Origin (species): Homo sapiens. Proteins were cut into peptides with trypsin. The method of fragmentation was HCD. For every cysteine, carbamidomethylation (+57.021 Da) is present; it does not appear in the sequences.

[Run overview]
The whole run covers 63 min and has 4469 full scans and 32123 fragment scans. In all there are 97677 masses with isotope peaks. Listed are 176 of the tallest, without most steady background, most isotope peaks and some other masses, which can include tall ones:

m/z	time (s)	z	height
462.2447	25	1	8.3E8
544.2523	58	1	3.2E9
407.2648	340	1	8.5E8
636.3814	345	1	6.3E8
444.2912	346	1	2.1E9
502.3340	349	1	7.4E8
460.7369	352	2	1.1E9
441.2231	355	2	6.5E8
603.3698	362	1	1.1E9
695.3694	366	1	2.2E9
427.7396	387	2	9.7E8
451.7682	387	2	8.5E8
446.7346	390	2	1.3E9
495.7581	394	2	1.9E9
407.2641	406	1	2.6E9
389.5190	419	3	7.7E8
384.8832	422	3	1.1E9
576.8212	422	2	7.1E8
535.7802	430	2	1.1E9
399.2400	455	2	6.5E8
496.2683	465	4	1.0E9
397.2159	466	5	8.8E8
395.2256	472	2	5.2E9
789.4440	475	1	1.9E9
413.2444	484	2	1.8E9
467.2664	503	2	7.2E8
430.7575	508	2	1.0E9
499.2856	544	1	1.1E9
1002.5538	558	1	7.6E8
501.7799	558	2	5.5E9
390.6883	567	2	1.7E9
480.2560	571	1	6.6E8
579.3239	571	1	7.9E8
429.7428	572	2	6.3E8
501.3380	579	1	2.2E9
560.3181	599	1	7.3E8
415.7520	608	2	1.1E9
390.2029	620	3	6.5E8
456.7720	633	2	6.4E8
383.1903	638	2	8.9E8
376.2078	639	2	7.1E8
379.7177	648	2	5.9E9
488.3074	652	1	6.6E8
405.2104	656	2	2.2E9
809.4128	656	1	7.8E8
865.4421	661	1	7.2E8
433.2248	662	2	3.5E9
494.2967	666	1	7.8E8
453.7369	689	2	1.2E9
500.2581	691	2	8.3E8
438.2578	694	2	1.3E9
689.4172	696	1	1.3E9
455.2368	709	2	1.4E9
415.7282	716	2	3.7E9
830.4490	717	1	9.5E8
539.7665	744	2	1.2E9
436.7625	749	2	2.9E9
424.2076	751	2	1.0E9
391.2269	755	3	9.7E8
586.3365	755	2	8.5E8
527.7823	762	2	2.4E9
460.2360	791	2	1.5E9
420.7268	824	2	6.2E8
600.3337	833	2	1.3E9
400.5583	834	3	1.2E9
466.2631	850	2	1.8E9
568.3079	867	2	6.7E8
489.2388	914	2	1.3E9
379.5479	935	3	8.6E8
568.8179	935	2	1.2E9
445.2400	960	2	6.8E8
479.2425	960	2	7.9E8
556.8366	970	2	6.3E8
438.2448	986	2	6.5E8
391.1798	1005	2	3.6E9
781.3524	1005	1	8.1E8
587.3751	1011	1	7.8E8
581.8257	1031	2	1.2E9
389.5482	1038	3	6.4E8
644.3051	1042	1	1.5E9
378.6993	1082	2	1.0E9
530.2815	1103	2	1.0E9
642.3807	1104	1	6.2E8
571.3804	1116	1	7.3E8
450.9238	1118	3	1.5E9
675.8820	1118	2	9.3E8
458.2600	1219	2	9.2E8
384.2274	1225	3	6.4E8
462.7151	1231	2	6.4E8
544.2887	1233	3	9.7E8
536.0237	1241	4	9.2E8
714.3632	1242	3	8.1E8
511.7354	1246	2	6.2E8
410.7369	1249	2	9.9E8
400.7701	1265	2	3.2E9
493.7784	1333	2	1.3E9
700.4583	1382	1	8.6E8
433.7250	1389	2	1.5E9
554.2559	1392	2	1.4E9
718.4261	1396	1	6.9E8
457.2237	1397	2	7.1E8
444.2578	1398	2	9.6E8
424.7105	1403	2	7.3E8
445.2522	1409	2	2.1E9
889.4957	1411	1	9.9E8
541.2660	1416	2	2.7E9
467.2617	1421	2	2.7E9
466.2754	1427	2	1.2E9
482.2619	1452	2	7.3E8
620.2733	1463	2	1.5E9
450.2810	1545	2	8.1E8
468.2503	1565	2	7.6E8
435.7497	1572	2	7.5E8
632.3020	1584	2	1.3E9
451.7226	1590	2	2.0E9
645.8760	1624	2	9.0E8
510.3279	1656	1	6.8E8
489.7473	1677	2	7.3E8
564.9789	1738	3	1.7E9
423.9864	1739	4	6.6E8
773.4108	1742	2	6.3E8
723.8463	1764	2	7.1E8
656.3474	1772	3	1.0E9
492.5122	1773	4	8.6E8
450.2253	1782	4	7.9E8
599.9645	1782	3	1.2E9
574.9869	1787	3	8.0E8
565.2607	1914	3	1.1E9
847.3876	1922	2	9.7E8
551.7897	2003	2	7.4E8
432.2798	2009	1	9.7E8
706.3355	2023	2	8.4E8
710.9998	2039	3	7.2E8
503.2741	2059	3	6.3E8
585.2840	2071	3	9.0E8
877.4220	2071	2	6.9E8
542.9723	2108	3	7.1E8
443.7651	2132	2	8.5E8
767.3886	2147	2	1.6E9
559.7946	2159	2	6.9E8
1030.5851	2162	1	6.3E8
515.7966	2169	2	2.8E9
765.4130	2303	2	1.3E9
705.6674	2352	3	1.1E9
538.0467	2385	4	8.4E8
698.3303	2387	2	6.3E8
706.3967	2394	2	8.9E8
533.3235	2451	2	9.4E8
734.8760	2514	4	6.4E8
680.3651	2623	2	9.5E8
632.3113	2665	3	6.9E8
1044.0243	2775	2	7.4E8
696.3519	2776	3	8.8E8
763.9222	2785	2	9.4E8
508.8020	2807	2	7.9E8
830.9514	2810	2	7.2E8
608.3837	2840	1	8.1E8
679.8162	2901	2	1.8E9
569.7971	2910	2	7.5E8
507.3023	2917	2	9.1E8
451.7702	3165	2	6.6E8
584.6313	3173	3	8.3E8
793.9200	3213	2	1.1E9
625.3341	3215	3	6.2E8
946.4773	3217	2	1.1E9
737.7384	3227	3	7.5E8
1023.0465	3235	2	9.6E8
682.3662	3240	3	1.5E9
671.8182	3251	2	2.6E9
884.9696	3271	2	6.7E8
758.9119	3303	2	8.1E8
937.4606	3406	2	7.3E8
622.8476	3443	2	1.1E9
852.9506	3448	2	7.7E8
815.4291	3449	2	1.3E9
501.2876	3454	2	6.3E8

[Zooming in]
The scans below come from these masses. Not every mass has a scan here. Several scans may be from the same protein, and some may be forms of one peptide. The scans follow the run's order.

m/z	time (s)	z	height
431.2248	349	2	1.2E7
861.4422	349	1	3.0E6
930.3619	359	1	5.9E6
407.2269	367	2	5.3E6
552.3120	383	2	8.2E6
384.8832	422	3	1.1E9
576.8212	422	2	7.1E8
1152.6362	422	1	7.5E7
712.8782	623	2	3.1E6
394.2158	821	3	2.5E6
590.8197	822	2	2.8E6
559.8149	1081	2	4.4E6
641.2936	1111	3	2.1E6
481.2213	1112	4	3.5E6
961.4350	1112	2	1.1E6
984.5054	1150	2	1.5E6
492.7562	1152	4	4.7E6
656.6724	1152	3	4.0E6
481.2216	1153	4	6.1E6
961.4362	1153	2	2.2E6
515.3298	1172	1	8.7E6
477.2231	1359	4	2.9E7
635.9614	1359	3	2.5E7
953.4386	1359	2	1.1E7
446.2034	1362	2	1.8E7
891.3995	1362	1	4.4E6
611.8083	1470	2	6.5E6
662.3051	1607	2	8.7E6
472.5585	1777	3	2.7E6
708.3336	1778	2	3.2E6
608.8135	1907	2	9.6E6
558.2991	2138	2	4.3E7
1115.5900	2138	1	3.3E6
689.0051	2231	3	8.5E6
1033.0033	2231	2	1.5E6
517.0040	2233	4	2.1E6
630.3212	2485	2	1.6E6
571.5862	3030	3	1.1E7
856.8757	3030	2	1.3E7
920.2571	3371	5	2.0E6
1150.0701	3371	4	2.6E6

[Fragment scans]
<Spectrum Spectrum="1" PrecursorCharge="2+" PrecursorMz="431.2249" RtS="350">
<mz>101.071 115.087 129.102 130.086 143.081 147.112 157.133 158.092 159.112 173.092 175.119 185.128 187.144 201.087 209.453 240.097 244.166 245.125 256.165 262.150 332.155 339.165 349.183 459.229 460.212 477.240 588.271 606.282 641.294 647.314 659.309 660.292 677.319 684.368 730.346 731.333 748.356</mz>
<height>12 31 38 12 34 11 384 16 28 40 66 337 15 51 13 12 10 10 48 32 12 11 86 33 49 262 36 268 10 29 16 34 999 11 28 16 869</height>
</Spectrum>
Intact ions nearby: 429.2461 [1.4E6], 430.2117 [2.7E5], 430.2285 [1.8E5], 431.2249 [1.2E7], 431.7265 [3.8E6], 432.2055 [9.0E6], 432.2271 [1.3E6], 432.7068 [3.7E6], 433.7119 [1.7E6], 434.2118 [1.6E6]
Marked peaks:
  101.071 Q immonium
  115.087 int(AA-28)
  143.081 int(AA)
  157.133 a2
  158.092 y1-17
  173.092 int(AE-28)
  175.119 y1
  185.128 b2
  201.087 int(AE)
  245.125 y2-17
  256.165 b3
  262.150 y2
  332.155 y3-17
  339.165 y6^2
  349.183 y3
  459.229 y4-18
  460.212 y4-17
  477.240 y4
  588.271 y5-18
  606.282 y5
  659.309 y6-18
  660.292 y6-17
  677.319 y6
  730.346 y7-18
  731.333 y7-17
  748.356 y7
Match: IAAEQSSR, firm
Protein: Isoform 2 of Dolichyl-diphosphooligosaccharide--protein glycosyltransferase subunit 2 (RPN2, P04844-2)

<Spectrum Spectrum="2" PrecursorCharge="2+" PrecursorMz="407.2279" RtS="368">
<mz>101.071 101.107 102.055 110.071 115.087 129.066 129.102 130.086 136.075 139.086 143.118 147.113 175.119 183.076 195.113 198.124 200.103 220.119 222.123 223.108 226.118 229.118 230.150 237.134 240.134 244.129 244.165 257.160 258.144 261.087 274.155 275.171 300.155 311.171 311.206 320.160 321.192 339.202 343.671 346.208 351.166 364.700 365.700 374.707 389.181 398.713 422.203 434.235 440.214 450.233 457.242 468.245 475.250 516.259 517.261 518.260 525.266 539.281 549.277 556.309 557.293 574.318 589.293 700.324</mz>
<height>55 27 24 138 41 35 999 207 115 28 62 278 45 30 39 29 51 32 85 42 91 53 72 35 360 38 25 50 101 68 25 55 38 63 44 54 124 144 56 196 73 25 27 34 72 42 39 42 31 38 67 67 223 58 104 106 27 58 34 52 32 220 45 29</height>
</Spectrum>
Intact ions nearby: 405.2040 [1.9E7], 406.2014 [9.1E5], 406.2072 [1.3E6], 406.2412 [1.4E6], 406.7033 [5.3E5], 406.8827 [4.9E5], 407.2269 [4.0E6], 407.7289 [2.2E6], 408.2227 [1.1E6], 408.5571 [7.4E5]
Marked peaks:
  101.071 Q immonium
  101.107 K immonium
  102.055 E immonium
  129.102 y1-18
  130.086 y1-17
  147.113 y1
  200.103 int(AQ)
  222.123 b2-18
  223.108 b2-17
  229.118 int(VE)
  240.134 b2
  257.160 y2-18
  258.144 y2-17
  275.171 y2
  300.155 int(VEA)
  311.206 a3
  321.192 b3-18
  339.202 b3
  346.208 y3
  398.713 parent-17^2
  450.233 b4-18
  457.242 y4-18
  468.245 b4
  475.250 y4
  539.281 b5
  556.309 y5-18
  557.293 y5-17
  574.318 y5
Match: (pyro)-QKVEAQK, firm
Protein: Outer mitochondrial transmembrane helix translocase (ATAD1, Q8NBU5)

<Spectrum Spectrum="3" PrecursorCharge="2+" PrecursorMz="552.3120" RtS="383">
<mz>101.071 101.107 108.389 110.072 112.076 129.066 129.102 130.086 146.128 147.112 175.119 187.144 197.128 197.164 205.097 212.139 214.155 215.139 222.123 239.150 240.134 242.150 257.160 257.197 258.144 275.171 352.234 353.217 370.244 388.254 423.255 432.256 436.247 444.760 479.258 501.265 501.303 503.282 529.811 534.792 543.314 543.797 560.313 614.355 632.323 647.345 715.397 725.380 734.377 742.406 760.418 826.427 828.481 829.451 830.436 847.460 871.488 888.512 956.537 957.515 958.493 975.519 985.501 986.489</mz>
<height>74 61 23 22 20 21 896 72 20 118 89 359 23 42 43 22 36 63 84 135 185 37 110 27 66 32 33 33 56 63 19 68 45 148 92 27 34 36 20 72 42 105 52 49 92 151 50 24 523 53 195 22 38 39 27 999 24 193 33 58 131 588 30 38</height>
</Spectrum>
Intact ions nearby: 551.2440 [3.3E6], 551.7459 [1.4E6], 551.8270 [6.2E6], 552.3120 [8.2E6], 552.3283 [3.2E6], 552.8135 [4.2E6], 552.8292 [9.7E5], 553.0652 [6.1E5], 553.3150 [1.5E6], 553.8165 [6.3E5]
Marked peaks:
  101.071 Q immonium
  101.107 a1
  175.119 y1
  214.155 int(QL-28)
  239.150 b2-18
  240.134 b2-17
  242.150 int(QL)
  257.160 b2
  258.144 int(GTV)
  352.234 b3-18
  353.217 b3-17
  370.244 b3
  432.256 y4
  479.258 y9-18^2
  543.797 parent-17^2
  560.313 y5
  647.345 y6
  734.377 y7
  829.451 y8-18
  830.436 b8
  847.460 y8
  957.515 y9-18
  958.493 y9-17
  975.519 y9
Match: KQLSSQGTVR, firm
Protein: E3 ubiquitin-protein ligase makorin-2 (MKRN2, Q9H000)

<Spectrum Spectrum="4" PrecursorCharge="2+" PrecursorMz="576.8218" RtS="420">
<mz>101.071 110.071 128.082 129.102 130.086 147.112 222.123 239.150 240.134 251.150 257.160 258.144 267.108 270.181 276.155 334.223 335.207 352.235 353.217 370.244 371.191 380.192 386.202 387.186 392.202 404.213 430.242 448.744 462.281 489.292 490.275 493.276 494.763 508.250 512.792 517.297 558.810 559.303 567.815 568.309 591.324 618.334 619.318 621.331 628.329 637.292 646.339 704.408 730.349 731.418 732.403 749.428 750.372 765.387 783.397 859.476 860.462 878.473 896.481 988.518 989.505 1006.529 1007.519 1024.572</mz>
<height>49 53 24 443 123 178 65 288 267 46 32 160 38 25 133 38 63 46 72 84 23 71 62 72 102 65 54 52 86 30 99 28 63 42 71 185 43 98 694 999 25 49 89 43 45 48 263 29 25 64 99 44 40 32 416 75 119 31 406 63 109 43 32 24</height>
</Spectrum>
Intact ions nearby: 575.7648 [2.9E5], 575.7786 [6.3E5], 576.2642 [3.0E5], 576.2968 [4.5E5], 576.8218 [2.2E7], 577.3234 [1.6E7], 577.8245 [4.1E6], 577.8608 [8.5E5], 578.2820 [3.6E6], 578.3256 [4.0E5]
Marked peaks:
  101.071 a1
  110.071 H immonium
  129.102 y1-18
  130.086 y1-17
  147.112 y1
  239.150 b2-18
  240.134 b2-17
  251.150 int(LH)
  257.160 b2
  258.144 y2-18
  267.108 int(HE)
  276.155 y2
  352.235 b3-18
  353.217 b3-17
  370.244 b3
  371.191 int(ELQ)
  380.192 int(LHE)
  386.202 y3-18
  387.186 y3-17
  392.202 y6^2
  404.213 y3
  430.242 b7-18^2
  448.744 y7^2
  489.292 b4-18
  490.275 b4-17
  493.276 int(LHEL)
  494.763 b8-18^2
  508.250 int(HELQ)
  512.792 y8^2
  517.297 y4
  567.815 parent-18^2
  568.309 parent-17^2
  618.334 b5-18
  619.318 b5-17
  628.329 y5-18
  646.339 y5
  731.418 b6-18
  732.403 b6-17
  749.428 b6
  765.387 y6-18
  783.397 y6
  859.476 b7-18
  860.462 b7-17
  878.473 y7-18
  896.481 y7
  988.518 b8-18
  989.505 b8-17
  1006.529 b8
  1024.572 y8
Match: QKLHELQEK, firm
Protein: Apolipoprotein A-I (APOA1, P02647)

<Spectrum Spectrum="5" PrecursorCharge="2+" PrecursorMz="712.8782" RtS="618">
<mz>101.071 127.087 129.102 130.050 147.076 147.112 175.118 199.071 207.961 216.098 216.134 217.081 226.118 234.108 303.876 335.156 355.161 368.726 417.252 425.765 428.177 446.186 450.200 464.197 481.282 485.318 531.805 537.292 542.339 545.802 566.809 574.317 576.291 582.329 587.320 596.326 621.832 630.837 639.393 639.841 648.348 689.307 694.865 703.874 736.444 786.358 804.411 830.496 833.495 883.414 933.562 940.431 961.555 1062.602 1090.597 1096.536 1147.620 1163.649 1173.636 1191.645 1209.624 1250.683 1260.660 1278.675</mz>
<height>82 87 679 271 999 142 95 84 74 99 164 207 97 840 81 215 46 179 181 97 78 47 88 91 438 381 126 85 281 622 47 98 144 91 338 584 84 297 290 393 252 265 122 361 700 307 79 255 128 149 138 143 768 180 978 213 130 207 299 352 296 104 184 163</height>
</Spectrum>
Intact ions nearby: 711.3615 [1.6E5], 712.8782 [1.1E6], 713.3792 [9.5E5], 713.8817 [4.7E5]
Marked peaks:
  101.071 Q immonium
  130.050 y1-17
  147.076 y1
  216.098 y2-18
  216.134 b2
  217.081 y2-17
  226.118 int(PQ)
  234.108 y2
  335.156 y3
  355.161 int(PQE)
  368.726 b7^2
  417.252 b8^2
  446.186 y4-18
  464.197 y4
  481.282 b9^2
  485.318 b4
  537.292 b10-17^2
  542.339 b5
  545.802 b10^2
  587.320 b11-18^2
  596.326 b11^2
  630.837 b12-18^2
  639.393 b6
  639.841 b12^2
  689.307 y6
  703.874 parent-18^2
  736.444 b7
  786.358 y7
  833.495 b8
  883.414 y8
  933.562 a9
  940.431 y9
  961.555 b9
  1062.602 a10
  1090.597 b10
  1096.536 y10
  1163.649 a11
  1173.636 b11-18
  1191.645 b11
  1209.624 y11
  1250.683 a12
  1260.660 b12-18
  1278.675 b12
Match: SKLRGPPPQETSQ, firm
Protein: Isoform 3 of Myosin-11 (MYH11, P35749-3)

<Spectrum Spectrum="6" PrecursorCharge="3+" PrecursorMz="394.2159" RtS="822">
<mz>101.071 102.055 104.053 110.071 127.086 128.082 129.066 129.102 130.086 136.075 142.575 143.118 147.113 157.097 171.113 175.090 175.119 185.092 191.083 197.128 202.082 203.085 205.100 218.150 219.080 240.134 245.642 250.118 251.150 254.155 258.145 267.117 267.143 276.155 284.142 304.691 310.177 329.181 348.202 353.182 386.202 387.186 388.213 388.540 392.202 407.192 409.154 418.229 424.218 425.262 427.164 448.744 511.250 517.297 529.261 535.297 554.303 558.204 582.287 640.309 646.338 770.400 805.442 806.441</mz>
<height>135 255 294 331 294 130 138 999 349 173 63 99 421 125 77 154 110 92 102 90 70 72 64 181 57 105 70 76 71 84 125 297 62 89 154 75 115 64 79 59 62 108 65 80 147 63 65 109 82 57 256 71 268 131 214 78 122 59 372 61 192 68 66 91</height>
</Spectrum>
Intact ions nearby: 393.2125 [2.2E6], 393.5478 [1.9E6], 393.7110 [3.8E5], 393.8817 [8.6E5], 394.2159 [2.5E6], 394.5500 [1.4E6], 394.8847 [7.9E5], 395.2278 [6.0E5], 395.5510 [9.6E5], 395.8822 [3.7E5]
Compared with scan 4, this peptide measures about 28.00 Da heavier. The peaks in common include that scan's y1, y2, y4, y5, y6^2 and y7^2.
Marked peaks:
  101.071 Q immonium
  102.055 E immonium
  110.071 H immonium
  129.066 a1
  129.102 y1-18
  130.086 y1-17
  147.113 y1
  258.145 y2-18
  267.143 b2-18
  276.155 y2
  386.202 y3-18
  387.186 y3-17
  388.213 parent-18^3
  388.540 parent-17^3
  392.202 y6^2
  448.744 y7^2
  517.297 y4
  535.297 b4
  646.338 y5
Match: (fo)-QKLHELQEK, tentative or QK(fo)LHELQEK, speculative
Protein: Apolipoprotein A-I (APOA1, P02647)

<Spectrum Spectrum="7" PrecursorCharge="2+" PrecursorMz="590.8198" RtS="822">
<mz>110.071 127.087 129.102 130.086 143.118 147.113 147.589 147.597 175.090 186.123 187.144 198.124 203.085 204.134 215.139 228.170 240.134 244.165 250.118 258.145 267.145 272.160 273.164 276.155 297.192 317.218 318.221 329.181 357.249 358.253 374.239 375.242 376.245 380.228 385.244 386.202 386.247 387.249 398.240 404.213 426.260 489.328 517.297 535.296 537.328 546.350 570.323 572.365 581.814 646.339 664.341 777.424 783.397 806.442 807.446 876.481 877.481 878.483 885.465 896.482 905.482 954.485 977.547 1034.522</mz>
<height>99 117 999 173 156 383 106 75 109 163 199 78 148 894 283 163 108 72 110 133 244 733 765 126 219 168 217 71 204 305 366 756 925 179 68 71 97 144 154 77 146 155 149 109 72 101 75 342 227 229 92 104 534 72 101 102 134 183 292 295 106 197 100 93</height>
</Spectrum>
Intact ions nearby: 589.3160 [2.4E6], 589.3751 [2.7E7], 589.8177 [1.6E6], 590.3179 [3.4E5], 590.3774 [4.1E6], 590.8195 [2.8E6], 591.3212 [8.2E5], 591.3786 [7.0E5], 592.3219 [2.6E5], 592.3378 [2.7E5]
Against scan 4, this peptide measures about 28.00 Da heavier. Recurring here: that scan's y1, y2, y3, y4, y5, y6 and y7. Moved by the same mass: that scan's b3 to 398.240, b6 to 777.424, b8 to 1034.522.
Marked peaks:
  110.071 H immonium
  129.102 y1-18
  130.086 y1-17
  147.113 y1
  258.145 y2-18
  267.145 b2-18
  276.155 y2
  380.228 b3-18
  386.202 y3-18
  398.240 b3
  404.213 y3
  517.297 y4
  535.296 b4
  581.814 parent-18^2
  646.339 y5
  664.341 b5
  777.424 b6
  783.397 y6
  877.481 a7
  896.482 y7
  905.482 b7
  1034.522 b8
Match: (fo)-QKLHELQEK, fair or QK(fo)LHELQEK, speculative
Protein: Apolipoprotein A-I (APOA1, P02647)

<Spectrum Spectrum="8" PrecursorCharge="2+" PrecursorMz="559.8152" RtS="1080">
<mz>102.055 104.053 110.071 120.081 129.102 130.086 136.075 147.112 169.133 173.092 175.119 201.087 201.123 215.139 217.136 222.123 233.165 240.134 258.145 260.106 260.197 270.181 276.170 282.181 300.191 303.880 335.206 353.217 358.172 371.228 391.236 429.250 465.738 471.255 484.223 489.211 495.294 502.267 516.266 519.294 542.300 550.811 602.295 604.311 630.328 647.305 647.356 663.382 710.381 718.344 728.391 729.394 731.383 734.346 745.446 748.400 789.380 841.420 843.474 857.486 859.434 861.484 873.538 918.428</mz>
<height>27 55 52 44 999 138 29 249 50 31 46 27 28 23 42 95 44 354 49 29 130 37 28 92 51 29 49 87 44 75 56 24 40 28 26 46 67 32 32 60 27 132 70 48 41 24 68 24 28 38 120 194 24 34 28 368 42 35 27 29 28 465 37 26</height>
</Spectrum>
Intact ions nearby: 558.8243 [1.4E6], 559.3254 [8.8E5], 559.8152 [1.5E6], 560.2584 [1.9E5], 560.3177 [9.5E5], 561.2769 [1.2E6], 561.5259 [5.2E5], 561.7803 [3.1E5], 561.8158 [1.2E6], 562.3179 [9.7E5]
Marked peaks:
  102.055 a1
  104.053 M immonium
  129.102 y1-18
  130.086 y1-17
  147.112 y1
  215.139 int(LT)
  240.134 b2-18
  258.145 b2
  260.106 int(QM)
  260.197 y2
  353.217 b3-18
  358.172 int(TQQ)
  371.228 b3
  391.236 y3
  471.255 int(LTQQ)
  489.211 int(TQQM)
  495.294 y8^2
  502.267 y4-17
  519.294 y4
  550.811 parent-18^2
  630.328 y5-17
  647.356 y5
  710.381 b6-18
  728.391 b6
  748.400 y6
  841.420 b7-18
  843.474 y7-18
  859.434 b7
  861.484 y7
Match: EKLTQQMIK, firm
Protein: Rho-associated protein kinase 2 (ROCK2, O75116)

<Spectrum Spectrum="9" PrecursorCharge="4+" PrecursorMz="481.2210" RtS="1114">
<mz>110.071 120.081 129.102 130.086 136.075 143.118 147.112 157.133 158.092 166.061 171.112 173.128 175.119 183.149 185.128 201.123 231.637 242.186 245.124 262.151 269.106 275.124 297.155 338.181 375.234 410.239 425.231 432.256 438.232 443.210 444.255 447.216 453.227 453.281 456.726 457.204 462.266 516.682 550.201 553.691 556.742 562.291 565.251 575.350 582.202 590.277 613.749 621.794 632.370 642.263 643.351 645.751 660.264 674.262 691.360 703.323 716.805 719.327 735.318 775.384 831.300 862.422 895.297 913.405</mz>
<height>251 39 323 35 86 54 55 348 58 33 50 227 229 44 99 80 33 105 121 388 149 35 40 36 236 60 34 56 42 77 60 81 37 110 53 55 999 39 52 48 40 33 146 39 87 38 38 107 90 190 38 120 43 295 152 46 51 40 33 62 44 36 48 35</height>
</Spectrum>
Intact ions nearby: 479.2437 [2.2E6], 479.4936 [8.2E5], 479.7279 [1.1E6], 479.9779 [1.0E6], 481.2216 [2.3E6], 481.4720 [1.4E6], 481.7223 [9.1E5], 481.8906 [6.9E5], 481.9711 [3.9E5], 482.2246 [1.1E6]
Marked peaks:
  110.071 H immonium
  143.118 int(GI-28)
  157.133 a2
  158.092 y1-17
  171.112 int(GI)
  173.128 int(IS-28)
  175.119 y1
  185.128 b2
  201.123 int(IS)
  231.637 y4^2
  245.124 y2-17
  262.151 y2
  269.106 int(MH)
  275.124 int(HH)
  375.234 y3
  425.231 a4
  444.255 y4-18
  453.227 b4
  457.204 b8^2
  462.266 y4
  565.251 y10-17^2
  575.350 y5
  632.370 y6
  645.751 b11^2
  674.262 b12^2
  703.323 y13-64^2
  719.327 b6
  735.318 y13^2
  862.422 y8
  913.405 b8
Match: AIMHHEGHM(ox)DDGISLSR, firm
Protein: Ryanodine receptor 2 (RYR2, Q92736)

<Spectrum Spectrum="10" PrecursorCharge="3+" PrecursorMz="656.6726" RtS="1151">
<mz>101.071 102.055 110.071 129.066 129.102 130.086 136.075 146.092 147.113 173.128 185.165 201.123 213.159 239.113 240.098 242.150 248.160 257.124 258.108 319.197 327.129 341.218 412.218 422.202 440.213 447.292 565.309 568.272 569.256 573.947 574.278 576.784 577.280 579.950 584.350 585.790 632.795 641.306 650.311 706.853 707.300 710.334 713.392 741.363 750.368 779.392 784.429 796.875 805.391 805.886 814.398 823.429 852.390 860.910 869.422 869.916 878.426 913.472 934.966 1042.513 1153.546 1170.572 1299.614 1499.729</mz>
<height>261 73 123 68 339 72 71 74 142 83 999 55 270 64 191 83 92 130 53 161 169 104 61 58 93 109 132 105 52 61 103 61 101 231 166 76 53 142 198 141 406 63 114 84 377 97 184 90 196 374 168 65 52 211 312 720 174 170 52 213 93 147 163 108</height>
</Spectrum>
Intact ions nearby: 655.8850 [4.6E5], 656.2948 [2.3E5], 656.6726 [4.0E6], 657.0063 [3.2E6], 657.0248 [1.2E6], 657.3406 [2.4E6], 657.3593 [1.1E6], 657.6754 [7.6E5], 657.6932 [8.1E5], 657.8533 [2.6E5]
Marked peaks:
  101.071 Q immonium
  102.055 E immonium
  110.071 H immonium
  129.102 y1-18
  130.086 y1-17
  147.113 y1
  173.128 int(SL-28)
  185.165 a2
  201.123 int(SL)
  213.159 b2
  240.098 int(EQ-18)
  242.150 int(IQ)
  248.160 y2
  257.124 int(QQ)
  258.108 int(EQ)
  319.197 y3
  341.218 b3
  447.292 y4
  576.784 y10-18^2
  577.280 y10-17^2
  584.350 y5
  585.790 y10^2
  641.306 y11-18^2
  650.311 y11^2
  706.853 y12^2
  713.392 y6
  741.363 y13-18^2
  750.368 y13^2
  784.429 y7
  805.391 y14-18^2
  805.886 y14-17^2
  814.398 y14^2
  869.422 y15-18^2
  869.916 y15-17^2
  878.426 y15^2
  913.472 y8
  934.966 y16^2
  1042.513 y9
  1153.546 y10-17
  1170.572 y10
  1299.614 y11
  1499.729 y13
Match: VIQQSLEQEEAEHKATK, firm
Protein: Rho-associated protein kinase 2 (ROCK2, O75116)

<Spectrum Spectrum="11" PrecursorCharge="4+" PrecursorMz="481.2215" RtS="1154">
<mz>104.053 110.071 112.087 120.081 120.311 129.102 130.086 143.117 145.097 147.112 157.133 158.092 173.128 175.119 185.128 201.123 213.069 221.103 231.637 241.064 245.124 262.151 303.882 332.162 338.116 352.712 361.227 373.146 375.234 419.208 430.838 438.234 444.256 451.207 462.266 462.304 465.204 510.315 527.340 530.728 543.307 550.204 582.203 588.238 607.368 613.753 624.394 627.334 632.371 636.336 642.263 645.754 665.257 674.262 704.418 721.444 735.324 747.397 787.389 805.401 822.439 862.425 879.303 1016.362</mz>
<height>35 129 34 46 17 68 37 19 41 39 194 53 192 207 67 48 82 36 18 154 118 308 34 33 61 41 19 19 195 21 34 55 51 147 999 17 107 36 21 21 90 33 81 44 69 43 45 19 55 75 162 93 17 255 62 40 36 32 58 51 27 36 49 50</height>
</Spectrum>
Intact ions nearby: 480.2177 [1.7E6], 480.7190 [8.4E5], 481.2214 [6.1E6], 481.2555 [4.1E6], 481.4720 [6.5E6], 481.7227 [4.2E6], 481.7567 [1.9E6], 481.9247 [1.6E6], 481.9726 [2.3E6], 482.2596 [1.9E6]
The same precursor as scan 9. A modification may sit on another residue here, which would move the fragments between the two sites. Shared peaks include scan 9's b12^2, y1, y2, y3, y4, y4^2, y6 and y8.
Marked peaks:
  104.053 M immonium
  110.071 H immonium
  112.087 R-17 immonium
  157.133 a2
  158.092 y1-17
  173.128 int(IS-28)
  175.119 y1
  185.128 b2
  201.123 int(IS)
  231.637 y4^2
  245.124 y2-17
  262.151 y2
  332.162 b3
  375.234 y3
  430.838 b11^3
  444.256 y4-18
  451.207 b4-18
  462.266 y4
  465.204 b8^2
  530.728 b9^2
  588.238 b10^2
  632.371 y6
  645.754 b11^2
  665.257 b12-18^2
  674.262 b12^2
  735.324 b6
  747.397 y7
  862.425 y8
Match: AIM(ox)HHEGHMDDGISLSR, good or AIMHHEGHM(ox)DDGISLSR, speculative
Protein: Ryanodine receptor 2 (RYR2, Q92736)

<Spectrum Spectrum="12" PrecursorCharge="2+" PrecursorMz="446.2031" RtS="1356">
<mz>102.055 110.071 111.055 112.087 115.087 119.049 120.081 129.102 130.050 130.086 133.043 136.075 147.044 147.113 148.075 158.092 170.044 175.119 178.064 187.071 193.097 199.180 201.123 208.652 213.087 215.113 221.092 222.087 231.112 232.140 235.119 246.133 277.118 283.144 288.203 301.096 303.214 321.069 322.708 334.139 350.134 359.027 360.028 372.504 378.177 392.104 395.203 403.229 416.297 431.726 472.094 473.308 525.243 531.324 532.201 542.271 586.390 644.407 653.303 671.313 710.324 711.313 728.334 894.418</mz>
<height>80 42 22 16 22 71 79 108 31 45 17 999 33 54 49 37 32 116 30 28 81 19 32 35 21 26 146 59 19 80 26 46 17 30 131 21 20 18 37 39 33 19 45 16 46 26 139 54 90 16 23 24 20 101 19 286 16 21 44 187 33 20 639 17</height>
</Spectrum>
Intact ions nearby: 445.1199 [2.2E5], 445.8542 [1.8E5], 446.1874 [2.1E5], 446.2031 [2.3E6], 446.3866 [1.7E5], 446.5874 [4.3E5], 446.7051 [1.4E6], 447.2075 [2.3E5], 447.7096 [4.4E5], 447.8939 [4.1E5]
Marked peaks:
  102.055 E immonium
  112.087 R-17 immonium
  120.081 F immonium
  136.075 Y immonium
  158.092 y1-17
  175.119 y1
  187.071 int(GE)
  193.097 a2
  215.113 y2-17
  221.092 b2
  232.140 y2
  277.118 int(EF)
  334.139 int(GEF)
  350.134 b3
  378.177 y3-17
  395.203 y3
  525.243 y4-17
  542.271 y4
  653.303 y5-18
  671.313 y5
  710.324 y6-18
  711.313 y6-17
  728.334 y6
Match: YGEFYGR, firm
Protein: Ryanodine receptor 2 (RYR2, Q92736)

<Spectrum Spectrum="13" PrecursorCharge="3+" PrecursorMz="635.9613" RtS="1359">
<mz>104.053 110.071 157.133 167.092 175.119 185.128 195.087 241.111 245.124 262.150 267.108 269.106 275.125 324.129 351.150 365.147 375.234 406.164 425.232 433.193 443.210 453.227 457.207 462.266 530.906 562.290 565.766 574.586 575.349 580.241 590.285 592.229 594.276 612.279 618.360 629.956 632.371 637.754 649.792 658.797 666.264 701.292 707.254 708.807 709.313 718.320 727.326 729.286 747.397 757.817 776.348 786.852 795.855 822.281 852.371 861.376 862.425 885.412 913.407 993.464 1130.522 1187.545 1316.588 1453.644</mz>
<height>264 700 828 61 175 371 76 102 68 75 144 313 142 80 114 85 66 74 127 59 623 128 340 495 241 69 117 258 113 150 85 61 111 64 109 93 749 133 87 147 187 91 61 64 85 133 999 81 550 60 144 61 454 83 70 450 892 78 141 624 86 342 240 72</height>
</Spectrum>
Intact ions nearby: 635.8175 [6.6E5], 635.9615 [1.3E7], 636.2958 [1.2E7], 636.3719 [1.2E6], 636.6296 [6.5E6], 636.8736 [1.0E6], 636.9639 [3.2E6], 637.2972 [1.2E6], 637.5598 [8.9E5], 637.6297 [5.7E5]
Relative to scan 9, this peptide measures about 15.99 Da lighter. Shared peaks include that scan's b8^2, y1, y2, y3, y4, y5, y6 and y8. Moved by the same mass, divided by the ion's charge: that scan's b11^2 to 637.754, b12^2 to 666.264, y13^2 to 727.326.
Marked peaks:
  104.053 M immonium
  110.071 H immonium
  157.133 a2
  167.092 int(GH-28)
  175.119 y1
  185.128 b2
  195.087 int(GH)
  241.111 int(MH-28)
  245.124 y2-17
  262.150 y2
  267.108 int(HE)
  269.106 int(MH)
  275.125 int(HH)
  324.129 int(HEG)
  375.234 y3
  406.164 int(MHH)
  425.232 a4
  453.227 b4
  457.207 b8^2
  462.266 y4
  530.906 y14^3
  562.290 a5
  565.766 y10^2
  574.586 y15^3
  575.349 y5
  580.241 b10^2
  590.285 b5
  594.276 y11^2
  612.279 y16^3
  629.956 parent-18^3
  632.371 y6
  637.754 b11^2
  649.792 y12-18^2
  658.797 y12^2
  666.264 b12^2
  718.320 y13-18^2
  727.326 y13^2
  747.397 y7
  776.348 b7
  786.852 y14-18^2
  795.855 y14^2
  852.371 y15-18^2
  861.376 y15^2
  862.425 y8
  885.412 a8
  913.407 b8
  993.464 y9
  1130.522 y10
  1187.545 y11
  1316.588 y12
  1453.644 y13
Match: AIMHHEGHMDDGISLSR, firm
Protein: Ryanodine receptor 2 (RYR2, Q92736)

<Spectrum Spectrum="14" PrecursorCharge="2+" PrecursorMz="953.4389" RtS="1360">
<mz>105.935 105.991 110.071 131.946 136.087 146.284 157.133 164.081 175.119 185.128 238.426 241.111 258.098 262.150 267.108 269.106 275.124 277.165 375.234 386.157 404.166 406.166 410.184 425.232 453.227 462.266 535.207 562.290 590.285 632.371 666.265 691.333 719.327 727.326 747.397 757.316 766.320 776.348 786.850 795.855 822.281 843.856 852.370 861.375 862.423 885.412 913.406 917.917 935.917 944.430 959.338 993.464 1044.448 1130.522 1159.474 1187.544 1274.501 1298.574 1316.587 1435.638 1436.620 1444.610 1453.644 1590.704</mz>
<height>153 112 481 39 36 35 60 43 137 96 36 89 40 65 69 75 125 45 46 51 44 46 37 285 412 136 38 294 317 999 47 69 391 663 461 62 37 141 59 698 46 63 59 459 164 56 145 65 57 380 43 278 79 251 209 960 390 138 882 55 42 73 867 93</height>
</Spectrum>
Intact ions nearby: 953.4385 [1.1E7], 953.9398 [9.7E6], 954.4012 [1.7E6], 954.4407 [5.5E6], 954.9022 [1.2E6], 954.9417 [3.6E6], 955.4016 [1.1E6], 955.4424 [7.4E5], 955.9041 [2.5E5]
The same neutral mass as scan 13, in a different charge state and at about the same time. The peaks in common include that scan's y9, y10, y11, y12, y13, y13^2, y14^2 and y15^2.
Marked peaks:
  110.071 H immonium
  157.133 a2
  175.119 y1
  185.128 b2
  241.111 int(MH-28)
  262.150 y2
  267.108 int(HE)
  269.106 int(MH)
  275.124 int(HH)
  375.234 y3
  386.157 int(HHE-18)
  404.166 int(HHE)
  406.166 int(MHH)
  425.232 a4
  453.227 b4
  462.266 y4
  535.207 int(MHHE)
  562.290 a5
  590.285 b5
  632.371 y6
  666.265 b12^2
  691.333 a6
  719.327 b6
  727.326 y13^2
  747.397 y7
  757.316 b14-18^2
  766.320 b14^2
  776.348 b7
  786.850 y14-18^2
  795.855 y14^2
  852.370 y15-18^2
  861.375 y15^2
  862.423 y8
  885.412 a8
  913.406 b8
  917.917 y16^2
  944.430 parent-18^2
  993.464 y9
  1044.448 b9
  1130.522 y10
  1159.474 b10
  1187.544 y11
  1274.501 b11
  1298.574 y12-18
  1316.587 y12
  1435.638 y13-18
  1436.620 y13-17
  1444.610 b13
  1453.644 y13
  1590.704 y14
Match: AIMHHEGHMDDGISLSR, firm
Protein: Ryanodine receptor 2 (RYR2, Q92736)

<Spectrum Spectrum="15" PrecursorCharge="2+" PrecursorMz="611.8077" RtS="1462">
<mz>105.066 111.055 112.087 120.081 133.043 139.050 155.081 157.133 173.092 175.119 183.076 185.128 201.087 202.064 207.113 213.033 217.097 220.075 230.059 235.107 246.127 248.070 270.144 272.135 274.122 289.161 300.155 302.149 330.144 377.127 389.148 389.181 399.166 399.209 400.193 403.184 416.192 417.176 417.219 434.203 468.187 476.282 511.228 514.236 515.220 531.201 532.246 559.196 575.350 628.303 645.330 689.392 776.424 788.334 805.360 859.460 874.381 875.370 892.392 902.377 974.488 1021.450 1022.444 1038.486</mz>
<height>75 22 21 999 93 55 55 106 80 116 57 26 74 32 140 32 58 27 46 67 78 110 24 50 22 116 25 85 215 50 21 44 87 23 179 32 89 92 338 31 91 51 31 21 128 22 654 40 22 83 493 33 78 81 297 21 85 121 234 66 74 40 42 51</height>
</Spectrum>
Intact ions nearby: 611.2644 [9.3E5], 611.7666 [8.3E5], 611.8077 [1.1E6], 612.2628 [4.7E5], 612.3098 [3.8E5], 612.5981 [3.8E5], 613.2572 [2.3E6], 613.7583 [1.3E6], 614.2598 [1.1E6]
Marked peaks:
  112.087 R-17 immonium
  157.133 a2
  175.119 y1
  185.128 b2
  300.155 b3
  476.282 y4
  511.228 y9-17^2
  575.350 y5
  689.392 y6
  776.424 y7
  859.460 y8-64
  974.488 y9-64
  1038.486 y9
Match: AIDM(ox)SNVTLSR, good
Protein: Ryanodine receptor 2 (RYR2, Q92736)

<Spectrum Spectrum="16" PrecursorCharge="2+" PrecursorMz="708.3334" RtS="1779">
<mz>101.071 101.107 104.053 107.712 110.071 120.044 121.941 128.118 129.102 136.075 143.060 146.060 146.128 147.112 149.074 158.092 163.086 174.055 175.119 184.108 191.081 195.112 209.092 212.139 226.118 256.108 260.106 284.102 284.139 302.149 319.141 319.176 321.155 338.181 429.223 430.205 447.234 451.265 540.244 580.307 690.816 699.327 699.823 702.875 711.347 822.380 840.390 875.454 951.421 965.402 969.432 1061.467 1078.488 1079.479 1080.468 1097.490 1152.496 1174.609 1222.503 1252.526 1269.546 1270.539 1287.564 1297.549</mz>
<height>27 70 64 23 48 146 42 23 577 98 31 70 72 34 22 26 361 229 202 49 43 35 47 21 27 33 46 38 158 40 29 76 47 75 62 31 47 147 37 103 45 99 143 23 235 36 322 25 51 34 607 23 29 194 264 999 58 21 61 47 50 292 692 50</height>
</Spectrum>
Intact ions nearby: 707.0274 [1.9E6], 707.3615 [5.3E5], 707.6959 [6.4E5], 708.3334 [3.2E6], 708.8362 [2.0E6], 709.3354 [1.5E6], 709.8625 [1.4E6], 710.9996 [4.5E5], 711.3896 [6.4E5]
Marked peaks:
  101.071 Q immonium
  101.107 a1
  104.053 M immonium
  136.075 Y immonium
  158.092 y1-17
  175.119 y1
  302.149 b2-17
  319.141 int(W(kyn)Q)
  319.176 b2
  321.155 y2-17
  338.181 y2
  429.223 b3-18
  430.205 b3-17
  447.234 b3
  451.265 y3
  540.244 y8-18^2
  580.307 y4
  699.327 parent-18^2
  699.823 parent-17^2
  711.347 y5
  822.380 y6-18
  840.390 y6
  951.421 y7-18
  965.402 b7
  969.432 y7
  1061.467 b8-17
  1078.488 b8
  1079.479 y8-18
  1080.468 y8-17
  1097.490 y8
  1269.546 y9-18
  1270.539 y9-17
  1287.564 y9
Match: KW(kyn)QEEMELYR, good
Protein: Apolipoprotein A-I (APOA1, P02647)

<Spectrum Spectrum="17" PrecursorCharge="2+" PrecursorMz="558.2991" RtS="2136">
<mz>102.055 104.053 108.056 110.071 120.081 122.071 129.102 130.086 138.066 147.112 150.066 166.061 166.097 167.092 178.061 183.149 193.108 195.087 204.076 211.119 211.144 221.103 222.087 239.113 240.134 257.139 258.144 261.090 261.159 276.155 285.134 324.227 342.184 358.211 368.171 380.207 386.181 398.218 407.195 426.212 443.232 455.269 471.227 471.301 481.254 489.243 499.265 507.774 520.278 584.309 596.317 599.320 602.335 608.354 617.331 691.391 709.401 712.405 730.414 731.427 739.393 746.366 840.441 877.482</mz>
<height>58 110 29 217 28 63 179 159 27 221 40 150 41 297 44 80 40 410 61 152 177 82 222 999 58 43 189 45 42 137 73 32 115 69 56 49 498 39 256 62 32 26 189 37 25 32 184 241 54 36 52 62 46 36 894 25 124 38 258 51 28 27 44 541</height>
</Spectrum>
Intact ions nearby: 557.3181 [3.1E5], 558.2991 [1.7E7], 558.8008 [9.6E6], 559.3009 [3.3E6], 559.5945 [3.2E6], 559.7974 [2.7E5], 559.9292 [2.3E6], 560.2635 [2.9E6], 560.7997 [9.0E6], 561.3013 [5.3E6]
Marked peaks:
  102.055 E immonium
  104.053 M immonium
  110.071 H immonium
  120.081 F immonium
  129.102 y1-18
  130.086 y1-17
  147.112 y1
  183.149 int(LP-28)
  211.119 a2
  211.144 int(LP)
  221.103 b2-18
  239.113 b2
  257.139 int(HF-28)
  258.144 y2-18
  261.090 int(ME)
  261.159 int(FL)
  276.155 y2
  285.134 int(HF)
  324.227 int(LPL)
  342.184 int(PLM)
  358.211 int(FLP)
  368.171 b3-18
  386.181 b3
  398.218 int(HFL)
  407.195 y3
  455.269 int(LPLM)
  471.227 int(PLME)
  481.254 b4-18
  499.265 b4
  507.774 y8^2
  520.278 y4
  596.317 b5
  599.320 y5-18
  617.331 y5
  691.391 b6-18
  709.401 b6
  712.405 y6-18
  730.414 y6
  840.441 b7
  877.482 y7
Match: THFLPLMEK, firm
Protein: Ryanodine receptor 2 (RYR2, Q92736)

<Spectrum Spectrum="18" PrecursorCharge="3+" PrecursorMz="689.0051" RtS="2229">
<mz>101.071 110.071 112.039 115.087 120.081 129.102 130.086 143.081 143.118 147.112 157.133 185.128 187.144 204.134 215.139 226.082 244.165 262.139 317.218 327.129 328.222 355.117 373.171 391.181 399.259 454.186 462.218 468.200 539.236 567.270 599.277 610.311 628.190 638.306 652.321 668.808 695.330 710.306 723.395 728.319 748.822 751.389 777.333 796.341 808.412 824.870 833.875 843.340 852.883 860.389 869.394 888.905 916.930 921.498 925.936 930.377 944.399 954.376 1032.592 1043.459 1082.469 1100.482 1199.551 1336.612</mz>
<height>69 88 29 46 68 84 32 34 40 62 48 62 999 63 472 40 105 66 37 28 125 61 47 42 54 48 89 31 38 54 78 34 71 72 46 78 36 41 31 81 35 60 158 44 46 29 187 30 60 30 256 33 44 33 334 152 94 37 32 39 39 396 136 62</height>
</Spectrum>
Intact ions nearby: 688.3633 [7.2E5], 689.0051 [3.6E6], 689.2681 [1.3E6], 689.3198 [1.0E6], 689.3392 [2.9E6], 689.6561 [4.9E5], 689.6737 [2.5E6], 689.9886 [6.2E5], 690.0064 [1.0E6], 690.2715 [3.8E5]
Marked peaks:
  110.071 H immonium
  129.102 y1-18
  130.086 y1-17
  147.112 y1
  157.133 int(LA-28)
  185.128 int(LA)
  187.144 a2
  215.139 b2
  262.139 y2
  328.222 b3
  355.117 int(GCH)
  373.171 y3-18
  391.181 y3
  399.259 b4
  454.186 int(GCHV)
  462.218 y4
  468.200 int(LGCH)
  599.277 y5
  668.808 y12^2
  710.306 y6-18
  728.319 y6
  748.822 y13^2
  777.333 y14^2
  824.870 y15-18^2
  833.875 y15^2
  843.340 y7
  860.389 y16-18^2
  869.394 y16^2
  916.930 y17-18^2
  925.936 y17^2
  930.377 y8
  1043.459 y9
  1082.469 y10-18
  1100.482 y10
  1199.551 y11
  1336.612 y12
Match: TLLALGCHVGISDEHAEDK, firm
Protein: Ryanodine receptor 2 (RYR2, Q92736)

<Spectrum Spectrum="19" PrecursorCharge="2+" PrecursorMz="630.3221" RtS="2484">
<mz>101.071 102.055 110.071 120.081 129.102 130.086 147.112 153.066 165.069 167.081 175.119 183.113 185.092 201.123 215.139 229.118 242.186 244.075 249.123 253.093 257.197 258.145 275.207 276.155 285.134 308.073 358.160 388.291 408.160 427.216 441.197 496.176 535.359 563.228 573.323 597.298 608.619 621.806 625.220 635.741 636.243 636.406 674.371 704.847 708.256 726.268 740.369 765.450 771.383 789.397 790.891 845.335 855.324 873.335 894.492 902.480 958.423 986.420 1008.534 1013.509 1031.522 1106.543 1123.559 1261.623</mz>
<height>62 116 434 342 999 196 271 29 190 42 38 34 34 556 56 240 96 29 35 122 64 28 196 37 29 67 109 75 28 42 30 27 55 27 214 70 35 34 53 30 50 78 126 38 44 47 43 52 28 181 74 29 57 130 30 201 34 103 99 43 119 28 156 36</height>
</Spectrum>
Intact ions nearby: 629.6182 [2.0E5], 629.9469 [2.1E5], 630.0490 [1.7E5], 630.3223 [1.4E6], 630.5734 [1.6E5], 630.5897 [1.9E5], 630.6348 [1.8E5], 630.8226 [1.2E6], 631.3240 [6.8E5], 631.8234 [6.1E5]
Marked peaks:
  102.055 E immonium
  129.102 y1-18
  130.086 y1-17
  147.112 y1
  201.123 a2
  229.118 b2
  258.145 y2-18
  276.155 y2
  358.160 b3
  427.216 int(LDTP)
  573.323 y5
  621.806 parent-17^2
  674.371 y6
  771.383 y7-18
  789.397 y7
  902.480 y8
  1013.509 y9-18
  1031.522 y9
Match: DLELDTPSIEK, firm
Protein: Ryanodine receptor 2 (RYR2, Q92736)

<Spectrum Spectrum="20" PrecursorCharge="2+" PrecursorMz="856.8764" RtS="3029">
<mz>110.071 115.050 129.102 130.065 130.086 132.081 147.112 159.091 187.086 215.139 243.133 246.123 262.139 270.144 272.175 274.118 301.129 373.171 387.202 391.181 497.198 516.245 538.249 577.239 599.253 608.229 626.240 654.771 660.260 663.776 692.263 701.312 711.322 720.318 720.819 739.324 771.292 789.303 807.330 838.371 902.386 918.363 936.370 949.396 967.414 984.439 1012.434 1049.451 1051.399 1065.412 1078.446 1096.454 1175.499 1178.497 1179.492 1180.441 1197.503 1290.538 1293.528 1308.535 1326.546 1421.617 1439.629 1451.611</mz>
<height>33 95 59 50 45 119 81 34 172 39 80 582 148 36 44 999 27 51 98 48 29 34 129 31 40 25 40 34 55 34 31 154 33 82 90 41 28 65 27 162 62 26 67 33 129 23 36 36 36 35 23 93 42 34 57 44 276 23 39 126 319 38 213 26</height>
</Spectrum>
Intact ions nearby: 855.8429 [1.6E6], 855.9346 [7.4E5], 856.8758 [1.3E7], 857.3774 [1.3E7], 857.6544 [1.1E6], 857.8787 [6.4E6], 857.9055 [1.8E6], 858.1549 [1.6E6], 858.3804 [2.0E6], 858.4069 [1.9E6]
Marked peaks:
  110.071 H immonium
  129.102 y1-18
  130.086 y1-17
  147.112 y1
  159.091 W immonium
  215.139 int(IE-28)
  243.133 int(IE)
  246.123 a2
  262.139 y2
  274.118 b2
  301.129 int(HY)
  373.171 y3-18
  387.202 b3
  391.181 y3
  497.198 int(TEEH)
  516.245 b4
  538.249 y4
  577.239 int(EHYF)
  599.253 y9^2
  654.771 y10-18^2
  663.776 y10^2
  701.312 y5
  720.318 y11^2
  720.819 y11^2 isotope
  838.371 y6
  949.396 y7-18
  967.414 y7
  984.439 a8
  1012.434 b8
  1078.446 y8-18
  1096.454 y8
  1175.499 b9
  1179.492 y9-18
  1197.503 y9
  1308.535 y10-18
  1326.546 y10
  1421.617 y11-18
  1439.629 y11
  1451.611 b11
Match: SWIETEEHYFEDK, firm
Protein: Ryanodine receptor 2 (RYR2, Q92736)

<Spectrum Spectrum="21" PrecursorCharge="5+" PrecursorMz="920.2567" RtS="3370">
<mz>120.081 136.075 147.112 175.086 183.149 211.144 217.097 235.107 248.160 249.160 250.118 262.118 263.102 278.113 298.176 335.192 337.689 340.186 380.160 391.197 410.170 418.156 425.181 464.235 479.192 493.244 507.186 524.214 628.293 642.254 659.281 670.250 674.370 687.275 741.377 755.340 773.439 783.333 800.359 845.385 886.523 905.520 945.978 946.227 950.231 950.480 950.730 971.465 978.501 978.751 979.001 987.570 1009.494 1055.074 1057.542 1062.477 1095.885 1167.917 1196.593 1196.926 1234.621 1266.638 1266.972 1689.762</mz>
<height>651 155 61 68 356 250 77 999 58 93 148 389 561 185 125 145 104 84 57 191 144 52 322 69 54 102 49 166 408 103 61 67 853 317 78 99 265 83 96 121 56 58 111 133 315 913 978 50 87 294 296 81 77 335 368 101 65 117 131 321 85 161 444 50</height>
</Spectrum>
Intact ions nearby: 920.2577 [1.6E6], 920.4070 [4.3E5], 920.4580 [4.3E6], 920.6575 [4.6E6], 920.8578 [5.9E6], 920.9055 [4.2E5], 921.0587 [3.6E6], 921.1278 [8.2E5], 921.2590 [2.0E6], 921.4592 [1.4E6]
Marked peaks:
  120.081 F immonium
  136.075 Y immonium
  147.112 y1
  183.149 int(LP-28)
  211.144 int(LP)
  235.107 a2
  248.160 y2
  250.118 int(NY-28)
  262.118 int(FN)
  263.102 b2
  278.113 int(NY)
  298.176 int(PLS)
  335.192 y3
  337.689 y6^2
  340.186 int(PEL)
  391.197 int(NYL)
  410.170 b3
  418.156 int(SSQD)
  425.181 int(FNY)
  464.235 y4
  507.186 b4-17
  524.214 b4
  628.293 int(PLSSQD)
  659.281 a5
  670.250 b5-17
  674.370 y6
  687.275 b5
  773.439 y7
  783.333 b6-17
  800.359 b6
  886.523 y8
  905.520 y16^2
  987.570 y9
  1055.074 y19^2
  1057.542 y28^3
  1095.885 y29^3
  1196.593 y32^3
  1196.926 y32^3 isotope
  1266.638 y34^3
  1266.972 y34^3 isotope
Match: DFFNYLPLSSQDPAPVRECHDPSDRLVPELDTIVPLESTK, good
Protein: Propionyl-CoA carboxylase beta chain, mitochondrial (PCCB, P05166)

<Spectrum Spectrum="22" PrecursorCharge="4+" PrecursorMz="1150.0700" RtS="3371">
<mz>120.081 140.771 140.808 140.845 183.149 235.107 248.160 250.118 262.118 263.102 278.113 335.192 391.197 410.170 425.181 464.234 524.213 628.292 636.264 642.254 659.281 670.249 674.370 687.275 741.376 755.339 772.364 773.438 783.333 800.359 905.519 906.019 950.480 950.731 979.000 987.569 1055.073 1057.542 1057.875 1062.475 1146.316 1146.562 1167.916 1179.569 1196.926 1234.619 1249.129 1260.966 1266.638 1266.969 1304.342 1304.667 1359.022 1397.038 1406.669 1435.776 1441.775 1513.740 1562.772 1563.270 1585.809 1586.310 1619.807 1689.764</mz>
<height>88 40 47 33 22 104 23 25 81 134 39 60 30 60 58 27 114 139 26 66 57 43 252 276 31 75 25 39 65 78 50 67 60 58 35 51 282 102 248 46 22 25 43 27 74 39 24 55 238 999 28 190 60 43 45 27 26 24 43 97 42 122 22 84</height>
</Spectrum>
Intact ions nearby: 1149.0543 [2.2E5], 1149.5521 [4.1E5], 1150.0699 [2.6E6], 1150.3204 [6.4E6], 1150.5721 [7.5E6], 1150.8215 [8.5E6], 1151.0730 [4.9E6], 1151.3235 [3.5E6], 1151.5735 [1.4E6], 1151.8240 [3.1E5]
The same neutral mass as scan 21, in a different charge state and at about the same time. Recurring here: scan 21's y4, y6, y7, y9, y16^2, y19^2, y28^3 and y34^3.
Marked peaks:
  120.081 F immonium
  235.107 a2
  248.160 y2
  263.102 b2
  335.192 y3
  391.197 int(NYL)
  410.170 b3
  425.181 int(FNY)
  464.234 y4
  524.213 b4
  628.292 int(PLSSQD)
  659.281 a5
  670.249 b5-17
  674.370 y6
  687.275 b5
  772.364 a6
  773.438 y7
  783.333 b6-17
  800.359 b6
  905.519 y16^2
  906.019 y16^2 isotope
  987.569 y9
  1055.073 y19^2
  1057.542 y28^3
  1057.875 y28^3 isotope
  1266.638 y34^3
  1266.969 y34^3 isotope
  1304.342 y35^3
  1441.775 y13
  1585.809 y28^2
  1586.310 y28^2 isotope
Match: DFFNYLPLSSQDPAPVRECHDPSDRLVPELDTIVPLESTK, good
Protein: Propionyl-CoA carboxylase beta chain, mitochondrial (PCCB, P05166)

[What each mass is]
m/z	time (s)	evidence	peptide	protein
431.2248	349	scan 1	IAAEQSSR	RPN2
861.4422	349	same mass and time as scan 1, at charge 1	IAAEQSSR	RPN2
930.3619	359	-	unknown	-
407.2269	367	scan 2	(pyro)-QKVEAQK	ATAD1
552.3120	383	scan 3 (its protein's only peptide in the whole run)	KQLSSQGTVR	MKRN2 (rests on one peptide)
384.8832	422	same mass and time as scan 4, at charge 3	QKLHELQEK	APOA1
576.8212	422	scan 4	QKLHELQEK	APOA1
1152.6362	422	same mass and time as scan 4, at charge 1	QKLHELQEK	APOA1
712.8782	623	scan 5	SKLRGPPPQETSQ	MYH11
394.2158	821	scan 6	(fo)-QKLHELQEK (site uncertain)	APOA1
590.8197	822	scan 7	(fo)-QKLHELQEK (site uncertain)	APOA1
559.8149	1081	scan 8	EKLTQQMIK	ROCK2
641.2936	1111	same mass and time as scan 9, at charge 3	AIMHHEGHM(ox)DDGISLSR	RYR2
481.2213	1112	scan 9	AIMHHEGHM(ox)DDGISLSR	RYR2
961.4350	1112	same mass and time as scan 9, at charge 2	AIMHHEGHM(ox)DDGISLSR	RYR2
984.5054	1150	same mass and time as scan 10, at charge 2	VIQQSLEQEEAEHKATK	ROCK2
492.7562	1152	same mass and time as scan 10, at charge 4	VIQQSLEQEEAEHKATK	ROCK2
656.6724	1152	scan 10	VIQQSLEQEEAEHKATK	ROCK2
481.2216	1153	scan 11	AIM(ox)HHEGHMDDGISLSR (site uncertain)	RYR2
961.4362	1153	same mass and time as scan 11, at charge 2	AIM(ox)HHEGHMDDGISLSR (site uncertain)	RYR2
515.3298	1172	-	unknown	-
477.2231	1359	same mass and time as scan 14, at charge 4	AIMHHEGHMDDGISLSR	RYR2
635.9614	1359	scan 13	AIMHHEGHMDDGISLSR	RYR2
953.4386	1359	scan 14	AIMHHEGHMDDGISLSR	RYR2
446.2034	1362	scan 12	YGEFYGR	RYR2
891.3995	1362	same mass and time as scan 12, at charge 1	YGEFYGR	RYR2
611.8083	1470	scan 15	AIDM(ox)SNVTLSR	RYR2
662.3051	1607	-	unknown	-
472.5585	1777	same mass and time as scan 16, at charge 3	KW(kyn)QEEMELYR	APOA1
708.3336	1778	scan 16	KW(kyn)QEEMELYR	APOA1
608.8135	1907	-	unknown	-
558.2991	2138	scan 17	THFLPLMEK	RYR2
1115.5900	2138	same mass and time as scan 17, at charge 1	THFLPLMEK	RYR2
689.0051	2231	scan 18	TLLALGCHVGISDEHAEDK	RYR2
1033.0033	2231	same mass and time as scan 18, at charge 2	TLLALGCHVGISDEHAEDK	RYR2
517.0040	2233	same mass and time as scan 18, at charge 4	TLLALGCHVGISDEHAEDK	RYR2
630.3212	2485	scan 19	DLELDTPSIEK	RYR2
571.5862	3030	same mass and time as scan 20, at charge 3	SWIETEEHYFEDK	RYR2
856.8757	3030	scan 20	SWIETEEHYFEDK	RYR2
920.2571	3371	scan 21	DFFNYLPLSSQDPAPVRECHDPSDRLVPELDTIVPLESTK	PCCB
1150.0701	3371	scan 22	DFFNYLPLSSQDPAPVRECHDPSDRLVPELDTIVPLESTK	PCCB

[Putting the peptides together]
- Scans 4, 6, 7 and 16: 2 peptides of Apolipoprotein A-I (APOA1, P02647). These scans cover residues 131-140 and 156-164 of its 267 residues.
- Scans 8 and 10: 2 peptides of Rho-associated protein kinase 2 (ROCK2, O75116). These scans cover residues 696-712 and 1075-1083 of its 1388 residues.
- Scans 9, 11, 12, 13, 14, 15, 17, 18, 19 and 20: 7 peptides of Ryanodine receptor 2 (RYR2, Q92736). These scans cover residues 391-407, 942-960, 2825-2835, 2909-2919, 3317-3325, 3627-3639 and 4657-4663 of its 4967 residues.